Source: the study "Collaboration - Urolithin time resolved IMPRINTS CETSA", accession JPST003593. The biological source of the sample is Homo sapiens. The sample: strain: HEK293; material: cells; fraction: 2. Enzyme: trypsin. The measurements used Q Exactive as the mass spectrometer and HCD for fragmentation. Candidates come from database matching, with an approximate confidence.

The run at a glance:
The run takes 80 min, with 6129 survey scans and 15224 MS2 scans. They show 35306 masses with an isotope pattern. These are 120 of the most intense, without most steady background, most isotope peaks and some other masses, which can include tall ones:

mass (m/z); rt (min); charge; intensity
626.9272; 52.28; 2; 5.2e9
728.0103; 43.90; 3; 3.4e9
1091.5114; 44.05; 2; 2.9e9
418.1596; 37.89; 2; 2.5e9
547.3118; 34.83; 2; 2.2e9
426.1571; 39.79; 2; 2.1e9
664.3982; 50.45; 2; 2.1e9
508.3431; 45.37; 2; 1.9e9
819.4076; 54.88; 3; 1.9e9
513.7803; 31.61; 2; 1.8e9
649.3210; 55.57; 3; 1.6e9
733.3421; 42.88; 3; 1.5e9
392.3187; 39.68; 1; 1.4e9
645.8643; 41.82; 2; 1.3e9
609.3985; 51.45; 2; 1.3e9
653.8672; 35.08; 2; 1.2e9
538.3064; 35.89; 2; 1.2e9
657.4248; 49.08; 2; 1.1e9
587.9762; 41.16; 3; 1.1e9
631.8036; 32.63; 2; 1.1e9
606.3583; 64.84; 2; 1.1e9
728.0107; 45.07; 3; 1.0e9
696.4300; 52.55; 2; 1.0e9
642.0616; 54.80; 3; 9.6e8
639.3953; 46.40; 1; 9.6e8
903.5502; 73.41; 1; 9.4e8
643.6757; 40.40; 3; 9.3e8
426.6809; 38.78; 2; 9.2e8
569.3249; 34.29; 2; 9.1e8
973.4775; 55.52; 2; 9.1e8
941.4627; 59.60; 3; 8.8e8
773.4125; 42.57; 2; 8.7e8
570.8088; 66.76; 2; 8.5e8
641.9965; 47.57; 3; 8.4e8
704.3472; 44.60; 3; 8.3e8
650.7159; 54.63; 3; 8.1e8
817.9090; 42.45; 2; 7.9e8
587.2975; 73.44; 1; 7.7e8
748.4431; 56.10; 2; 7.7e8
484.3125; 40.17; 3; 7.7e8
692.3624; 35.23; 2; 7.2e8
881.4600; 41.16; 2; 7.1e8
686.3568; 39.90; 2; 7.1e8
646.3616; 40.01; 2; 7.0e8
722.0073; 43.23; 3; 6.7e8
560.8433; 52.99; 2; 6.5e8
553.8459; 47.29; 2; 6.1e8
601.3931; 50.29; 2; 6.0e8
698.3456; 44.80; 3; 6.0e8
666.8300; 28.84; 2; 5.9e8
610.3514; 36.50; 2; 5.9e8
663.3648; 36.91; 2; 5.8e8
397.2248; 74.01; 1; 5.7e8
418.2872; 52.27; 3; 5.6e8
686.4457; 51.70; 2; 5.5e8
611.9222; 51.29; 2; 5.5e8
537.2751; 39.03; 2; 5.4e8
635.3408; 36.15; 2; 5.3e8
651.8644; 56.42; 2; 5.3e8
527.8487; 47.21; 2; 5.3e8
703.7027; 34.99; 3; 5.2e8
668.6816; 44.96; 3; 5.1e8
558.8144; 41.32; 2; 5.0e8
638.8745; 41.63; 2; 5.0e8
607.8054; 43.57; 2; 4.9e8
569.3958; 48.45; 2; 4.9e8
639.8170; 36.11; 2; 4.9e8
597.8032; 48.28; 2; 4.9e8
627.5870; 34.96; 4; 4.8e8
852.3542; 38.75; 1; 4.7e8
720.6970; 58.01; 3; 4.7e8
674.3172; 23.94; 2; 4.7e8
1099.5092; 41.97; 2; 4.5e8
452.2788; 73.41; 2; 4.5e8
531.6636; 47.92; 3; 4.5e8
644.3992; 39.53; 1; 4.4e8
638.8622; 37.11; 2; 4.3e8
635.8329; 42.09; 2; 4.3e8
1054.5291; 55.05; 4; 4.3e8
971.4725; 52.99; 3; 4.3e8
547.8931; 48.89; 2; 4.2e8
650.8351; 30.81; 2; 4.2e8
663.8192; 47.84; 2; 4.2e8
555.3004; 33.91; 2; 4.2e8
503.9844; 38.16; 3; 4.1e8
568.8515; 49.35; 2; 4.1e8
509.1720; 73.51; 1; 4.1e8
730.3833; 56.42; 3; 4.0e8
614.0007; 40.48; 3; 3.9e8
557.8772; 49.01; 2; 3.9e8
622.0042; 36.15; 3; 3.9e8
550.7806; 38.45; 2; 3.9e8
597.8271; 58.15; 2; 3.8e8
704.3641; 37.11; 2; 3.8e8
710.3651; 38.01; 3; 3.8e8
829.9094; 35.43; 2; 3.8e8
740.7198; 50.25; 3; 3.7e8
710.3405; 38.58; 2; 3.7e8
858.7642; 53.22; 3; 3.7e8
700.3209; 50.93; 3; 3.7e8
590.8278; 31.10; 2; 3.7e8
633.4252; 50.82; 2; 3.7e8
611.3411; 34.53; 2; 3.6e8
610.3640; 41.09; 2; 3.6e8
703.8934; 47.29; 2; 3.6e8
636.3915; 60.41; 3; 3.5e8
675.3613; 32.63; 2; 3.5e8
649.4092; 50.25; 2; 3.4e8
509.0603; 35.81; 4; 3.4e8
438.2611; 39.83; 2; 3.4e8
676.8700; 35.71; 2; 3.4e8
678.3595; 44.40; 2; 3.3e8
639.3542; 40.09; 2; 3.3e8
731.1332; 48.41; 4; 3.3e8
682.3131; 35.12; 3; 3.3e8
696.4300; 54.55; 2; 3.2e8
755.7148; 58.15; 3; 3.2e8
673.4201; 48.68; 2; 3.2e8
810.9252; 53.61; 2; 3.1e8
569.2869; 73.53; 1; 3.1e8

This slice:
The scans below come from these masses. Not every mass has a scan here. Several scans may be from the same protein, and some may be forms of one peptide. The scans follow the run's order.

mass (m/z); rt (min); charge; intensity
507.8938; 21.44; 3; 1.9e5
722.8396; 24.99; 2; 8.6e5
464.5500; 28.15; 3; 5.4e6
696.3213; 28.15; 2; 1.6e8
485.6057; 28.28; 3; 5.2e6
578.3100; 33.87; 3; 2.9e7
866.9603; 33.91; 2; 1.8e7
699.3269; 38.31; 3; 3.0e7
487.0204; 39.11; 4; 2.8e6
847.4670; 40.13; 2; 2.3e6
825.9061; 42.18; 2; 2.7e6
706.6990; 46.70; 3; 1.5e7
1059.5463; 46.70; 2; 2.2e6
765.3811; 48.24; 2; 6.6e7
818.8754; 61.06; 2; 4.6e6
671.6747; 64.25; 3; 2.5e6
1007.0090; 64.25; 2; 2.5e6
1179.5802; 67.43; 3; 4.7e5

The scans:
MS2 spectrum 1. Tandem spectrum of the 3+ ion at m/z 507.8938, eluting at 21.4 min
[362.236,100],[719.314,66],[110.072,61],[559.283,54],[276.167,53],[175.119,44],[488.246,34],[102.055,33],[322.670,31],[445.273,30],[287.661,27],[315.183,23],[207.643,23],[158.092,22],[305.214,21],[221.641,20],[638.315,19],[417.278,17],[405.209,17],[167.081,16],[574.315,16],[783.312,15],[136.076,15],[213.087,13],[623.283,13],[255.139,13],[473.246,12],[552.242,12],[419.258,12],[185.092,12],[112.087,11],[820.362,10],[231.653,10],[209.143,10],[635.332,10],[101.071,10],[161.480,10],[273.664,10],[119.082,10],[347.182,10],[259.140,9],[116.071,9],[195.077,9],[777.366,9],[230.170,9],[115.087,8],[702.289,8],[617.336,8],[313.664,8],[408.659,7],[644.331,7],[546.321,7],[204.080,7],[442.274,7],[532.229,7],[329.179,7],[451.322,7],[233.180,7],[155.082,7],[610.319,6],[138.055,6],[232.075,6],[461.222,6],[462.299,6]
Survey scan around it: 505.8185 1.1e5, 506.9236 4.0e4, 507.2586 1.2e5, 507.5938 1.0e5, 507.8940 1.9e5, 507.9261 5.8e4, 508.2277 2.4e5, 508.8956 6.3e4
Assigned peaks: 102.055: imm E, 112.087: imm R-NH3, 158.092: y1-NH3, 175.119: y1, 259.140: y2-NH3, 276.167: y2, 305.214: cleaved tag, 362.236: b1, 405.209: y3, 445.273: b2-CH4SO, 488.246: y4-CH4SO, 552.242: y4, 559.283: y5-CH4SO, 574.315: b3-CH4SO, 610.319: a3, 623.283: y5, 638.315: b3, 719.314: y6-CH4SO, 783.312: y6, 820.362: y7-CH4SO
Candidate peptides: {"(+304.21)-GM(+15.99)ETC(+57.02)AM(+15.99)ETR": 0.99}

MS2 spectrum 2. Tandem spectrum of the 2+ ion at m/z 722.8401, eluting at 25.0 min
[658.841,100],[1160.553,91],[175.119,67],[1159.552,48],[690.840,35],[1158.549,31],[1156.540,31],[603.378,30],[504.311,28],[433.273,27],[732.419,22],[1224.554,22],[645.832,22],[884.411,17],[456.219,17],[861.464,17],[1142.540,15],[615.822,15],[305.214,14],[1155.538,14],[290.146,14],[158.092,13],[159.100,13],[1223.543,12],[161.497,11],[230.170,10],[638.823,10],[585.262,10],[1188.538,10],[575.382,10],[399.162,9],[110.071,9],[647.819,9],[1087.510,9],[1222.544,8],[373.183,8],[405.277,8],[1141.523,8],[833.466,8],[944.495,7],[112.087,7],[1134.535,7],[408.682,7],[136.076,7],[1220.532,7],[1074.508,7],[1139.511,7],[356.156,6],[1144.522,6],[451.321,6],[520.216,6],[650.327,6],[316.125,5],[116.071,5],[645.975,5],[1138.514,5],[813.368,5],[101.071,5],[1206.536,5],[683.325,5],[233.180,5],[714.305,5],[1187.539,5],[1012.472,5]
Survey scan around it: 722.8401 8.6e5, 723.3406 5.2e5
Assigned peaks: 101.071: imm Q, 112.087: imm R-NH3, 158.092: y1-NH3, 175.119: y1, 290.146: y2, 305.214: cleaved tag, 373.183: y3-CH4SO, 405.277: a1, 433.273: b1, 504.311: b2, 520.216: y4-CH4SO, 575.382: a3, 603.378: b3, 690.840: precursor-CH4SO²⁺, 732.419: b4, 833.466: a5, 861.464: b5, 944.495: b6-CH4SO, 1138.514: b7-NH3, 1139.511: b7-NH3 M+1, 1155.538: b7
Candidate peptides: {"(+304.21)-QAVEEM(+15.99)M(+15.99)DR": 0.99}

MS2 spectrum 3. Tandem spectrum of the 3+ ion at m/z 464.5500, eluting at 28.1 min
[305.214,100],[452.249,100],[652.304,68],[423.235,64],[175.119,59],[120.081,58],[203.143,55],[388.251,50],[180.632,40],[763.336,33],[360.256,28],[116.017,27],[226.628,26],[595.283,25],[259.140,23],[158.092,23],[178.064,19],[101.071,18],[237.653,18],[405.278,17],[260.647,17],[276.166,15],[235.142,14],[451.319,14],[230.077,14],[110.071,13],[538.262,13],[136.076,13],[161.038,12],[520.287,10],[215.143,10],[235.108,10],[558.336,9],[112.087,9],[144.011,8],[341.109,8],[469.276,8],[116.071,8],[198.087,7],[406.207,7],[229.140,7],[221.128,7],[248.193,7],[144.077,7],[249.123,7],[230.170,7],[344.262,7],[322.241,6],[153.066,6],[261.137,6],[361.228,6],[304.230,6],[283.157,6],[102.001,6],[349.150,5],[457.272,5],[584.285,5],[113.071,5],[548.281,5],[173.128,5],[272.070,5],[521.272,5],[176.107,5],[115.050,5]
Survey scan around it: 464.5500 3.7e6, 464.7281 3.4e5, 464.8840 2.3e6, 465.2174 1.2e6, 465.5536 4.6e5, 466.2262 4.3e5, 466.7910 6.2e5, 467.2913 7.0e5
Assigned peaks: 101.071: imm Q, 112.087: imm R-NH3, 115.050: int GG, 120.081: imm F, 158.092: y1-NH3, 175.119: y1, 221.128: int FT-CO, 230.077: int GGD, 249.123: int FT, 259.140: y2-NH3, 276.166: y2, 305.214: cleaved tag, 406.207: y3-NH3, 423.235: y3, 452.249: b1, 538.262: y4, 548.281: b2-CH4SO, 584.285: a2, 595.283: y5, 652.304: y6, 763.336: y7-NH3
Candidate peptides: {"(+304.21)-M(+15.99)C(+57.02)QGGDFTR": 0.99}

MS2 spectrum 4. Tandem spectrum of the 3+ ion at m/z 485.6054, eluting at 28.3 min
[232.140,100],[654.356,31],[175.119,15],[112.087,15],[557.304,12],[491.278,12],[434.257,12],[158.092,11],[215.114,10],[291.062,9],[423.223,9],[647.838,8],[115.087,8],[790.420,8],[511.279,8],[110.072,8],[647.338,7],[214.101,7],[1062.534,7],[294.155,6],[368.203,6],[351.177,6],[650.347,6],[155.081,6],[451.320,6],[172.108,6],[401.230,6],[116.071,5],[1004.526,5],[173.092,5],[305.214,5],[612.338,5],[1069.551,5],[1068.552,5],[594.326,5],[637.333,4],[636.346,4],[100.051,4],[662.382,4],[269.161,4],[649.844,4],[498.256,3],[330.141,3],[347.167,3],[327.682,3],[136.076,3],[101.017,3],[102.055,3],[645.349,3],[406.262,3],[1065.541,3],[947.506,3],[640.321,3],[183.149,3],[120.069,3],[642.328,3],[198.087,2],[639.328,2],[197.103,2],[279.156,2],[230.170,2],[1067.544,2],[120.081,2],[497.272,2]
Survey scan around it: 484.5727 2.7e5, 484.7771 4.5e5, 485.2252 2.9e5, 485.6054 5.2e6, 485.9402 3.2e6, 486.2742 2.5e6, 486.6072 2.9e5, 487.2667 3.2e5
Assigned peaks: 102.055: imm E, 112.087: imm R-NH3, 155.081: int GP, 158.092: y1-NH3, 175.119: y1, 215.114: y2-NH3, 232.140: y2, 279.156: y5²⁺, 305.214: cleaved tag, 327.682: y6²⁺, 330.141: y3-NH3, 347.167: y3, 368.203: int GPGR, 401.230: b5²⁺, 406.262: a1, 423.223: int PPLD, 434.257: b1, 491.278: b2, 511.279: y10²⁺, 557.304: y5, 612.338: b9²⁺, 636.346: y6-H2O, 637.333: y6-NH3, 645.349: b4, 654.356: y6, 947.506: y9-NH3, 1004.526: y10-NH3
Candidate peptides: {"(+304.21)-EGPGRPPLDGR": 0.99}

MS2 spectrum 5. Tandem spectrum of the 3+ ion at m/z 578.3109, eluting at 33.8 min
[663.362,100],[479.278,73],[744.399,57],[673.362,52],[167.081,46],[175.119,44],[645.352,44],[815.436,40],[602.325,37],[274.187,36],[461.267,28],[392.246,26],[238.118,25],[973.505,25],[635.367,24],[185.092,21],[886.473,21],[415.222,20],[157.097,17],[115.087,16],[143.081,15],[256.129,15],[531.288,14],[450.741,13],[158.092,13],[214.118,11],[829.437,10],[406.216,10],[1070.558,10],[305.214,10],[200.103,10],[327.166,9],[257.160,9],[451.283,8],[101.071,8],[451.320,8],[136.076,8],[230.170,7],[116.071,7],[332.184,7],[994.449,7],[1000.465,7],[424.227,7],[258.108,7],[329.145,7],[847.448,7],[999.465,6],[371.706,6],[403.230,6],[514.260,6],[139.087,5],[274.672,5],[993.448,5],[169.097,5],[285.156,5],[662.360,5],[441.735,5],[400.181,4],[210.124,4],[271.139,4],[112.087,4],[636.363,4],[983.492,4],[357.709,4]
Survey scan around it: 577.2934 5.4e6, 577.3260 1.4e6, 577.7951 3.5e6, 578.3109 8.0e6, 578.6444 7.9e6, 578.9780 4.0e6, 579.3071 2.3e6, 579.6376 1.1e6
Assigned peaks: 101.071: imm Q, 112.087: imm R-NH3, 115.087: int AA-CO, 143.081: int AA, 157.097: int SP-CO, 158.092: y1-NH3, 167.081: int SP-H2O, 175.119: y1, 185.092: int SP, 200.103: int AQ, 214.118: int AAA, 238.118: int PSA-H2O, 256.129: int PSA, 257.160: y2-NH3, 258.108: int QE, 271.139: int AAQ, 274.187: y2, 285.156: int AAAA, 305.214: cleaved tag, 327.166: int PSAA, 329.145: int AQE, 392.246: b1, 400.181: int AAQE, 403.230: y3, 451.283: a2, 461.267: b2-H2O, 479.278: b2, 514.260: y4-NH3, 531.288: y4, 602.325: y5, 635.367: a4, 645.352: b4-H2O, 663.362: b4, 673.362: y6, 744.399: y7, 815.436: y8, 829.437: b6-H2O, 847.448: b6, 886.473: y9, 973.505: y10, 1070.558: y11
Candidate peptides: {"(+304.21)-SSPSPSAAAAAQEVR": 0.99}

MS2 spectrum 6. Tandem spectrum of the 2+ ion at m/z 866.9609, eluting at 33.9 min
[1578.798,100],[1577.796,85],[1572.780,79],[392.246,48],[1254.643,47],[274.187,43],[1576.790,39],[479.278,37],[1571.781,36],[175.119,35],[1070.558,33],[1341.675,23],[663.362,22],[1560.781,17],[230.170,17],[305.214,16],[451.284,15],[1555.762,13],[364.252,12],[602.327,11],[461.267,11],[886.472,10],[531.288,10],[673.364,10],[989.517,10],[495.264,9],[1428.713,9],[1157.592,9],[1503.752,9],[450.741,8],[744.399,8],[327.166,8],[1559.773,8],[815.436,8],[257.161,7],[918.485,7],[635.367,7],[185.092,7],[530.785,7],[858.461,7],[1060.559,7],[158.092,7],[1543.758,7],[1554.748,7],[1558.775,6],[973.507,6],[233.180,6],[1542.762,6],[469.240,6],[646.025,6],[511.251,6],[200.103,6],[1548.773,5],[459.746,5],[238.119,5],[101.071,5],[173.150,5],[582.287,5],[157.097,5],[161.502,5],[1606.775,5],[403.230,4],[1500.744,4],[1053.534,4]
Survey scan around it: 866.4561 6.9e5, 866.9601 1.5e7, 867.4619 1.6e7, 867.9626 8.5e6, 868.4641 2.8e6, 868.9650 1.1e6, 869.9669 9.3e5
Same neutral mass as scan 5, at another charge and at about the same time. Shared peaks include that scan's y4, y5, y6, y7, y8, y9, y10 and y11.
Assigned peaks: 101.071: imm Q, 157.097: int SP-CO, 158.092: y1-NH3, 175.119: y1, 185.092: int SP, 200.103: int AQ, 257.161: y2-NH3, 274.187: y2, 305.214: cleaved tag, 327.166: int PSAA, 364.252: a1, 392.246: b1, 403.230: y3, 451.284: a2, 461.267: b2-H2O, 469.240: int PSAAAA, 479.278: b2, 511.251: int PSPSAA, 531.288: y4, 602.327: y5, 635.367: a4, 663.362: b4, 673.364: y6, 744.399: y7, 815.436: y8, 886.472: y9, 918.485: b7, 973.507: y10, 989.517: b8, 1053.534: y11-NH3, 1060.559: b9, 1070.558: y11, 1157.592: y12, 1254.643: y13, 1341.675: y14
Candidate peptides: {"(+304.21)-SSPSPSAAAAAQEVR": 0.99}

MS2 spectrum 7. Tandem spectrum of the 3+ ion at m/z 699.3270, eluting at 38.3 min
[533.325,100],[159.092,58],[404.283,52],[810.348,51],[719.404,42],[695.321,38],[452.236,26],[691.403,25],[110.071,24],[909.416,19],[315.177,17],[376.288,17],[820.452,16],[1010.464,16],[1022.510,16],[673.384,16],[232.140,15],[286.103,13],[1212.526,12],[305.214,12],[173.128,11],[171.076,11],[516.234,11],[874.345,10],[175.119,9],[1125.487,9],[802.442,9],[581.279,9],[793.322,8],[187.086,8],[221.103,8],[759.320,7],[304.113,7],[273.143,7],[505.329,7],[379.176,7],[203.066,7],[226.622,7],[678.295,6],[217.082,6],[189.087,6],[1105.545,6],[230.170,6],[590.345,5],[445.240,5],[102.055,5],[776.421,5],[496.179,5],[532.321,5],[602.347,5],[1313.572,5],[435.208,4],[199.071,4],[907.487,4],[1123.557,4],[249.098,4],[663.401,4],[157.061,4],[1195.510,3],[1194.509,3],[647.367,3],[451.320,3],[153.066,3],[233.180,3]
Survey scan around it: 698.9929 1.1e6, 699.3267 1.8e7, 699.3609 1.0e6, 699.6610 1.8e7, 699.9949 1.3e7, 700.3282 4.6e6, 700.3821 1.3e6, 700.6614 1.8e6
Assigned peaks: 102.055: imm E, 110.071: imm H, 159.092: imm W, 171.076: int TS-H2O, 175.119: y1, 189.087: int TS, 199.071: int DT-H2O, 203.066: int SD, 217.082: int DT, 232.140: y2, 286.103: int TSD-H2O, 304.113: int TSD, 305.214: cleaved tag, 315.177: y3-CH4SO, 376.288: a1, 379.176: y3, 404.283: b1, 452.236: y4-CH4SO, 496.179: int DNEH, 505.329: a2, 516.234: y4, 533.325: b2, 581.279: y5-CH4SO, 691.403: a3, 695.321: y6-CH4SO, 719.404: b3, 759.320: y6, 802.442: b4-H2O, 810.348: y7-CH4SO, 820.452: b4, 874.345: y7, 907.487: b5, 909.416: y8-CH4SO, 1010.464: y9-CH4SO, 1022.510: b6, 1105.545: b7-H2O, 1123.557: b7, 1125.487: y10-CH4SO, 1212.526: y11-CH4SO, 1313.572: y12-CH4SO
Candidate peptides: {"(+304.21)-VEWTSDTVDNEHM(+15.99)GR": 0.99}

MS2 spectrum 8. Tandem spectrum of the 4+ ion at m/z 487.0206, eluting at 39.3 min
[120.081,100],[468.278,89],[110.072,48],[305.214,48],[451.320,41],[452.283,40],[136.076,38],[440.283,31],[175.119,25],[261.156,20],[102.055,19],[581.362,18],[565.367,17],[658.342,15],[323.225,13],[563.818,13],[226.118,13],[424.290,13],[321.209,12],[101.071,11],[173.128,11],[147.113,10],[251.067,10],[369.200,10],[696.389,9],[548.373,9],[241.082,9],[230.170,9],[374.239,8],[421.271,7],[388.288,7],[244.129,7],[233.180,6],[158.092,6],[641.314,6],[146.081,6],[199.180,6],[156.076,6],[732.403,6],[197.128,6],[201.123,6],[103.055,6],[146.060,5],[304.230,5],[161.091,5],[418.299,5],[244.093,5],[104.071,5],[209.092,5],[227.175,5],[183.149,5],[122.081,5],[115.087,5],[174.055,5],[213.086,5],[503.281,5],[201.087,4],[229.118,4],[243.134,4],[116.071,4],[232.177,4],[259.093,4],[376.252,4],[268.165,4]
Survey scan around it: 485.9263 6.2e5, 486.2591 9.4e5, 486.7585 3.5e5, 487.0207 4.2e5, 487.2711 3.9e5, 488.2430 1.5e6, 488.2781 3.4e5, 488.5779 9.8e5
Assigned peaks: no assignments
Candidate peptides: unidentified

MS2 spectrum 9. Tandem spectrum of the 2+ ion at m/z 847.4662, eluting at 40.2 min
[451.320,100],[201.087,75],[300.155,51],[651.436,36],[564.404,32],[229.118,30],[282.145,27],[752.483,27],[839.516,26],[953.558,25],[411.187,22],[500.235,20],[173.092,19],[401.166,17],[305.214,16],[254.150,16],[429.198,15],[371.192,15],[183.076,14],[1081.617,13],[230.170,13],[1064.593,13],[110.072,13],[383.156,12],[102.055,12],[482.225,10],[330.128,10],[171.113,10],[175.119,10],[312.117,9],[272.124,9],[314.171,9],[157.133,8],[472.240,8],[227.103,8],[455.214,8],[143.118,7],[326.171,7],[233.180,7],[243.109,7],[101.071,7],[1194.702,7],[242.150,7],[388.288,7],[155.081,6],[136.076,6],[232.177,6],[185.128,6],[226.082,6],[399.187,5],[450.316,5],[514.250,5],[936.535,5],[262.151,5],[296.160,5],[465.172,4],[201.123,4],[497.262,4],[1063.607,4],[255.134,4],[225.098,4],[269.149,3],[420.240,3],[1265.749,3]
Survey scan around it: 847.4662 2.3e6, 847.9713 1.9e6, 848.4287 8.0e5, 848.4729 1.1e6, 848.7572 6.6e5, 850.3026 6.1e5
Assigned peaks: 101.071: imm Q, 102.055: a1, 143.118: int AV-CO, 157.133: int AI-CO, 171.113: int AV, 173.092: a2, 183.076: b2-H2O, 185.128: int AI, 201.087: b2, 201.123: int SI, 229.118: int VE, 242.150: int IQ, 243.109: int QN, 282.145: b3-H2O, 296.160: int EAI-H2O, 300.155: b3, 305.214: cleaved tag, 314.171: int EAI, 371.192: int AVEA, 411.187: b4-H2O, 429.198: b4, 451.320: y1, 472.240: a5, 482.225: b5-H2O, 500.235: b5, 564.404: y2, 651.436: y3, 752.483: y4, 839.516: y5, 936.535: y6-NH3, 953.558: y6, 1063.607: y7-H2O, 1064.593: y7-NH3, 1081.617: y7, 1194.702: y8, 1265.749: y9
Candidate peptides: {"EAVEAIQNSTSIK(+304.21)": 0.99}

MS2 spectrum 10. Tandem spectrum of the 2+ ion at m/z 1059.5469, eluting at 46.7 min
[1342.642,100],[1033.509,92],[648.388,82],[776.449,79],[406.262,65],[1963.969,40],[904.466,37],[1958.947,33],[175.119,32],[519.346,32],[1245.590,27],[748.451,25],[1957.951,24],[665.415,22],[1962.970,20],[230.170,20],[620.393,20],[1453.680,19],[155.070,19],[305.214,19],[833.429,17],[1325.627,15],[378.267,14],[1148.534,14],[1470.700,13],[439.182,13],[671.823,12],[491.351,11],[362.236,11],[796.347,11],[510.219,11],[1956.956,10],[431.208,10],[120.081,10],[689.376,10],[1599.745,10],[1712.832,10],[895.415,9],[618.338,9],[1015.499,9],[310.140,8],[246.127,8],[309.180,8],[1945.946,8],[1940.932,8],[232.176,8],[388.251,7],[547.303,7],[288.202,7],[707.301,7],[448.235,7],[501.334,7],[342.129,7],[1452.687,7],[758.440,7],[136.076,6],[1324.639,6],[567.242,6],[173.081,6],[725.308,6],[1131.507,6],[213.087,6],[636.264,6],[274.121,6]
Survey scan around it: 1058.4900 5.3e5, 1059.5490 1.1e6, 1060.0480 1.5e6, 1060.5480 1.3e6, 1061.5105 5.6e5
Assigned peaks: 175.119: y1, 213.087: int PD, 246.127: int C(+57.02)L-CO, 274.121: int C(+57.02)L, 288.202: y2, 305.214: cleaved tag, 310.140: int PPD, 342.129: int PDE, 378.267: a1, 406.262: b1, 431.208: y3-NH3, 439.182: int PPDE, 448.235: y3, 491.351: a2, 501.334: b2-H2O, 510.219: int PPDEA, 519.346: b2, 547.303: y4, 567.242: int PPDEAG, 618.338: y5, 620.393: a3, 648.388: b3, 671.823: y13²⁺, 689.376: y6, 748.451: a4, 758.440: b4-H2O, 776.449: b4, 833.429: y8, 904.466: y9, 1015.499: y10-H2O, 1033.509: y10, 1131.507: y11-NH3, 1148.534: y11, 1245.590: y12, 1324.639: y13-H2O, 1325.627: y13-NH3, 1342.642: y13, 1452.687: y14-H2O, 1453.680: y14-NH3, 1470.700: y14, 1599.745: y15, 1712.832: y16
Candidate peptides: {"(+304.21)-TLEQPPDEAGSAAVC(+57.02)LR": 0.99}

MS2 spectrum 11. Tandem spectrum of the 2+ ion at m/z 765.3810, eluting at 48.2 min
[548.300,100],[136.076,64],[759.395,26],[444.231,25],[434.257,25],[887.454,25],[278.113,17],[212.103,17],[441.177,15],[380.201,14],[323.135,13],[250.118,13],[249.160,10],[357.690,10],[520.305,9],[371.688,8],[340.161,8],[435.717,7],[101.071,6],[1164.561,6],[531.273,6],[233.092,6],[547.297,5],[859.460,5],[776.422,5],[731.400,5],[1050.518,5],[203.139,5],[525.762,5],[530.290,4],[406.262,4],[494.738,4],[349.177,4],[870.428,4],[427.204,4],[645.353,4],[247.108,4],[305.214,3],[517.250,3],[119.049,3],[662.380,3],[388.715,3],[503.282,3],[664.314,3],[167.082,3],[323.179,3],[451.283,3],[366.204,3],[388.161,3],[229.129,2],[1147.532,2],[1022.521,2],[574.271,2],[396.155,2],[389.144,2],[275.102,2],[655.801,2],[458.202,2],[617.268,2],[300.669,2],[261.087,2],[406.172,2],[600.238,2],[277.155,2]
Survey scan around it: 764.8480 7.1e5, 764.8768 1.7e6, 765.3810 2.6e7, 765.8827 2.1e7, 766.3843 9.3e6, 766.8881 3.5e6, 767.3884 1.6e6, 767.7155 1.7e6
Assigned peaks: 101.071: imm Q, 136.076: imm Y, 203.139: y2, 212.103: int NP, 249.160: int YI-CO, 250.118: int YN-CO, 277.155: int YI, 278.113: int YN, 305.214: cleaved tag, 340.161: int PNQ, 366.204: y3, 406.172: int NQY, 406.262: a1, 434.257: b1, 441.177: int YNY, 520.305: a2, 530.290: b2-H2O, 531.273: b2-NH3, 548.300: b2, 617.268: int PNQYN, 645.353: b3, 731.400: a4, 759.395: b4, 859.460: a5, 870.428: b5-NH3, 887.454: b5, 1022.521: a6, 1050.518: b6, 1147.532: b7-NH3, 1164.561: b7
Candidate peptides: {"(+304.21)-ENPNQYNYIA": 0.99}

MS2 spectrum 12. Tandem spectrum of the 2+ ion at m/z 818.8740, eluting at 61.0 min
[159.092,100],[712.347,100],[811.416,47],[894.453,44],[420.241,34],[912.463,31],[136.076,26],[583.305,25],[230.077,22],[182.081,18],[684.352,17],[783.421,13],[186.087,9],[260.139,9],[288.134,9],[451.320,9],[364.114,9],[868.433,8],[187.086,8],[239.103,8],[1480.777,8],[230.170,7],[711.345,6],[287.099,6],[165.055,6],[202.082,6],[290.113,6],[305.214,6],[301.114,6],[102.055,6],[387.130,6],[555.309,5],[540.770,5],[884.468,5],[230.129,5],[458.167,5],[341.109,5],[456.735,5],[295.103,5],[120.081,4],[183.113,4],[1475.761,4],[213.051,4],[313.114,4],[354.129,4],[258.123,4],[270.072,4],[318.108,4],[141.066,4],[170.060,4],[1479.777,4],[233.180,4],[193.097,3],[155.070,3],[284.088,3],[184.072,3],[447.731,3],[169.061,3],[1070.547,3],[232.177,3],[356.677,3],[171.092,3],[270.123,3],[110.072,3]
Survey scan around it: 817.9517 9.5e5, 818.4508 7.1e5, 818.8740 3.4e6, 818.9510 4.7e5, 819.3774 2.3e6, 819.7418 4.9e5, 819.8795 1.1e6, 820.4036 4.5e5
Assigned peaks: 102.055: imm E, 136.076: imm Y, 159.092: imm W, 182.081: y1, 186.087: int AN, 202.082: int ND-CO, 230.077: int ND, 230.129: int WA-CO, 239.103: y2, 258.123: int WA, 260.139: int TW-CO, 270.123: int TW-H2O, 287.099: int NDG, 288.134: int TW, 301.114: int AND, 305.214: cleaved tag, 354.129: y3, 420.241: b1, 555.309: a2, 583.305: b2, 684.352: a3, 712.347: b3, 783.421: a4, 811.416: b4, 884.468: a5, 894.453: b5-H2O, 912.463: b5
Candidate peptides: {"(+304.21)-DYEVTWANDGY": 0.99}

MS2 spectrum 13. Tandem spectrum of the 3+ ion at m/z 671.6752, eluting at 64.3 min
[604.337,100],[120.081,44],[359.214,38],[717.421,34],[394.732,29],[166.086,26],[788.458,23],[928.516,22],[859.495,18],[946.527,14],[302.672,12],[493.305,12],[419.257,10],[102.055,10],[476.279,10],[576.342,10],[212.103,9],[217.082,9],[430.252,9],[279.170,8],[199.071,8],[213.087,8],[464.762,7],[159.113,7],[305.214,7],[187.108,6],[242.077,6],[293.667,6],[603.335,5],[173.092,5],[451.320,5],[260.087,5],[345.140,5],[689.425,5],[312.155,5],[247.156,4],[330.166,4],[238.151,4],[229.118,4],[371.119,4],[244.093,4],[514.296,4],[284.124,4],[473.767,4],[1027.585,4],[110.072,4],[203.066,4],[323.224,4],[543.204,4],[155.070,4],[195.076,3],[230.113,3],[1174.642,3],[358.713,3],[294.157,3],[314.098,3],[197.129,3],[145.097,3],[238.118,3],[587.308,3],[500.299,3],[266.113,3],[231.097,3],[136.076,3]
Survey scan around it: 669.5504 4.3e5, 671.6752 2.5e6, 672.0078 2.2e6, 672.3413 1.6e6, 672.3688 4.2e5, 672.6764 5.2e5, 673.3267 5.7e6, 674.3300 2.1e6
Assigned peaks: 102.055: imm E, 120.081: imm F, 145.097: int TA-CO, 159.113: int SV-CO, 166.086: y1, 173.092: int TA, 187.108: int SV, 199.071: int SE-H2O, 203.066: int DS, 212.103: int AAS-H2O, 213.087: int ET-H2O, 217.082: int SE, 229.118: int VE, 230.113: int AAS, 231.097: int ET, 242.077: int GDS-H2O, 244.093: int AGD, 260.087: int GDS, 279.170: y2, 305.214: cleaved tag, 312.155: int VET-H2O, 330.166: int VET, 345.140: int TAGD, 419.257: b1, 476.279: b2, 576.342: a3, 587.308: b3-NH3, 604.337: b3, 689.425: a4, 717.421: b4, 788.458: b5, 859.495: b6, 928.516: b7-H2O, 946.527: b7, 1027.585: b8-H2O, 1174.642: b9
Candidate peptides: {"(+304.21)-NGQLAASVETAGDSELF": 0.99}

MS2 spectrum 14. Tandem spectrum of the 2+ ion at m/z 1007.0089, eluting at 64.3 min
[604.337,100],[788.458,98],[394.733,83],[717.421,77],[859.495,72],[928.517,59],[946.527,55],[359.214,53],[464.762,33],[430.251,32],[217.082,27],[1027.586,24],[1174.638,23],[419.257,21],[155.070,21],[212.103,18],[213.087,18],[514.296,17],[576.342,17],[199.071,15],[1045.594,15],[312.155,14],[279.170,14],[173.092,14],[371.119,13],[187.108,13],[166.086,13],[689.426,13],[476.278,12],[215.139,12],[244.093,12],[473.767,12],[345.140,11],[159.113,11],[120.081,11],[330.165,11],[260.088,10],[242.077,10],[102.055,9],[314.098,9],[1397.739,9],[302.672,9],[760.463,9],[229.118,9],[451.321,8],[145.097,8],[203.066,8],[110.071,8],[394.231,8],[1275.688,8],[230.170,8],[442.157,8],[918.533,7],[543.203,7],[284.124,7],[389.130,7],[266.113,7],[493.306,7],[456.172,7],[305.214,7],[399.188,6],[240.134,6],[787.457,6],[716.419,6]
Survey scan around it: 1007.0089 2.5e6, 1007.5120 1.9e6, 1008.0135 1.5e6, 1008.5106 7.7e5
The same neutral mass as scan 13, at another charge and at about the same time. The peaks in common include scan 13's b3, b4, b5, b6, b7, b9, y1 and y2.
Assigned peaks: 102.055: imm E, 120.081: imm F, 145.097: int TA-CO, 159.113: int SV-CO, 166.086: y1, 173.092: int TA, 187.108: int SV, 199.071: int SE-H2O, 203.066: int DS, 217.082: int SE, 229.118: int VE, 242.077: int GDS-H2O, 244.093: int AGD, 260.088: int GDS, 279.170: y2, 305.214: cleaved tag, 312.155: int VET-H2O, 330.165: int VET, 345.140: int TAGD, 389.130: int GDSE, 419.257: b1, 476.278: b2, 576.342: a3, 604.337: b3, 689.426: a4, 717.421: b4, 760.463: a5, 788.458: b5, 859.495: b6, 918.533: a7, 928.517: b7-H2O, 946.527: b7, 1027.586: b8-H2O, 1045.594: b8, 1174.638: b9, 1275.688: b10
Candidate peptides: {"(+304.21)-NGQLAASVETAGDSELF": 0.99}

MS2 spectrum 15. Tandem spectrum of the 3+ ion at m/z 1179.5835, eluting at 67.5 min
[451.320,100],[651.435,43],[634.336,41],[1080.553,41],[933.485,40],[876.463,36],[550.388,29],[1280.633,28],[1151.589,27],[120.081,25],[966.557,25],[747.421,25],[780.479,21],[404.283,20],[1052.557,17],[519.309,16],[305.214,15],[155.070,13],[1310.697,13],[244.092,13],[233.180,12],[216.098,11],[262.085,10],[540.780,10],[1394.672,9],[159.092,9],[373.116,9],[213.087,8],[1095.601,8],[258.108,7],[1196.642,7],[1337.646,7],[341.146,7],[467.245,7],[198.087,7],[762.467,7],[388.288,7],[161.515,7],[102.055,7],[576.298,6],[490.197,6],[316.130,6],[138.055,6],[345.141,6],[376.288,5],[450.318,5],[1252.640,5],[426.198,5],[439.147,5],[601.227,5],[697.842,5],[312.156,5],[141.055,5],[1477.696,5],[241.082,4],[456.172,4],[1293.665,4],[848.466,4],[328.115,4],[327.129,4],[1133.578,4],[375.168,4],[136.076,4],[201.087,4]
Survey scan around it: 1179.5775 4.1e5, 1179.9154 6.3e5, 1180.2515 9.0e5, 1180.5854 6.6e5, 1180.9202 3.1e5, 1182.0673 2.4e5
Assigned peaks: 102.055: imm E, 120.081: imm F, 159.092: imm W, 198.087: int NT-H2O, 201.087: int AE, 216.098: int NT, 244.092: int DQ, 258.108: int QE, 262.085: int GGM(+15.99), 305.214: cleaved tag, 316.130: int EW, 327.129: int NTE-H2O, 345.141: int NTE, 375.168: int GGM(+15.99)I, 376.288: a1, 404.283: b1, 451.320: y1, 519.309: b2, 550.388: y2, 634.336: b3, 651.435: y3, 747.421: b4, 762.467: y4-H2O, 780.479: y4, 848.466: a5, 876.463: b5, 933.485: b6, 966.557: y5, 1052.557: a7, 1080.553: b7, 1095.601: y6, 1133.578: b8-H2O, 1151.589: b8, 1196.642: y7, 1252.640: a9, 1280.633: b9, 1293.665: y8-NH3, 1310.697: y8, 1337.646: b10, 1394.672: b11
Candidate peptides: {"(+304.21)-VDDLEGFAEGGM(+15.99)IDQETVNTEWETVK(+304.21)": 0.99}

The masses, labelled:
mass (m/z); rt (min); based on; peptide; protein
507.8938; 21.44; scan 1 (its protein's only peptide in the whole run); (+304.21)-GM(+15.99)ETC(+57.02)AM(+15.99)ETR; CSTF2T (rests on one peptide)
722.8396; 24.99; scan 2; (+304.21)-QAVEEM(+15.99)M(+15.99)DR; SHTN1
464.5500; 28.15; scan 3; (+304.21)-M(+15.99)C(+57.02)QGGDFTR; PPIA (or a close relative)
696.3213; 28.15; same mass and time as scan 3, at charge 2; (+304.21)-M(+15.99)C(+57.02)QGGDFTR; PPIA (or a close relative)
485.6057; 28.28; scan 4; (+304.21)-EGPGRPPLDGR; SCAF8
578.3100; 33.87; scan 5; (+304.21)-SSPSPSAAAAAQEVR; CUL4B
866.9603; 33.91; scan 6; (+304.21)-SSPSPSAAAAAQEVR; CUL4B
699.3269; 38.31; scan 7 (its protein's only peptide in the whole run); (+304.21)-VEWTSDTVDNEHM(+15.99)GR; PPP1R11 (rests on one peptide)
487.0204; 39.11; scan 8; no label; -
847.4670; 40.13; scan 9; EAVEAIQNSTSIK(+304.21); CUL4B
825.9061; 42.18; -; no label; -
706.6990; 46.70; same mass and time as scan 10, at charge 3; (+304.21)-TLEQPPDEAGSAAVC(+57.02)LR; FSCN1
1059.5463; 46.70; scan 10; (+304.21)-TLEQPPDEAGSAAVC(+57.02)LR; FSCN1
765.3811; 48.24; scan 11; (+304.21)-ENPNQYNYIA; CUL4B
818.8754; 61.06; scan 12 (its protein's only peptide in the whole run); (+304.21)-DYEVTWANDGY; PHPT1 (rests on one peptide)
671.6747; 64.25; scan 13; (+304.21)-NGQLAASVETAGDSELF; FSCN1
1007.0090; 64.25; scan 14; (+304.21)-NGQLAASVETAGDSELF; FSCN1
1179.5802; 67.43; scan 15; (+304.21)-VDDLEGFAEGGM(+15.99)IDQETVNTEWETVK(+304.21); SCAF8

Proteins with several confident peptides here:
- Scans 4 and 15: 2 peptides of SR-related and CTD-associated factor 8 (SCAF8, Q9UPN6). These scans cover residues 578-603 and 1047-1057 of its 1271 residues.
- Scans 5, 6, 9 and 11: 3 peptides of Cullin-4B (CUL4B, Q13620). These scans cover residues 25-39, 222-234 and 904-913 of its 913 residues.
- Scans 10, 13 and 14: 2 peptides of Fascin (FSCN1, Q16658). These scans cover residues 47-63 and 360-376 of its 493 residues.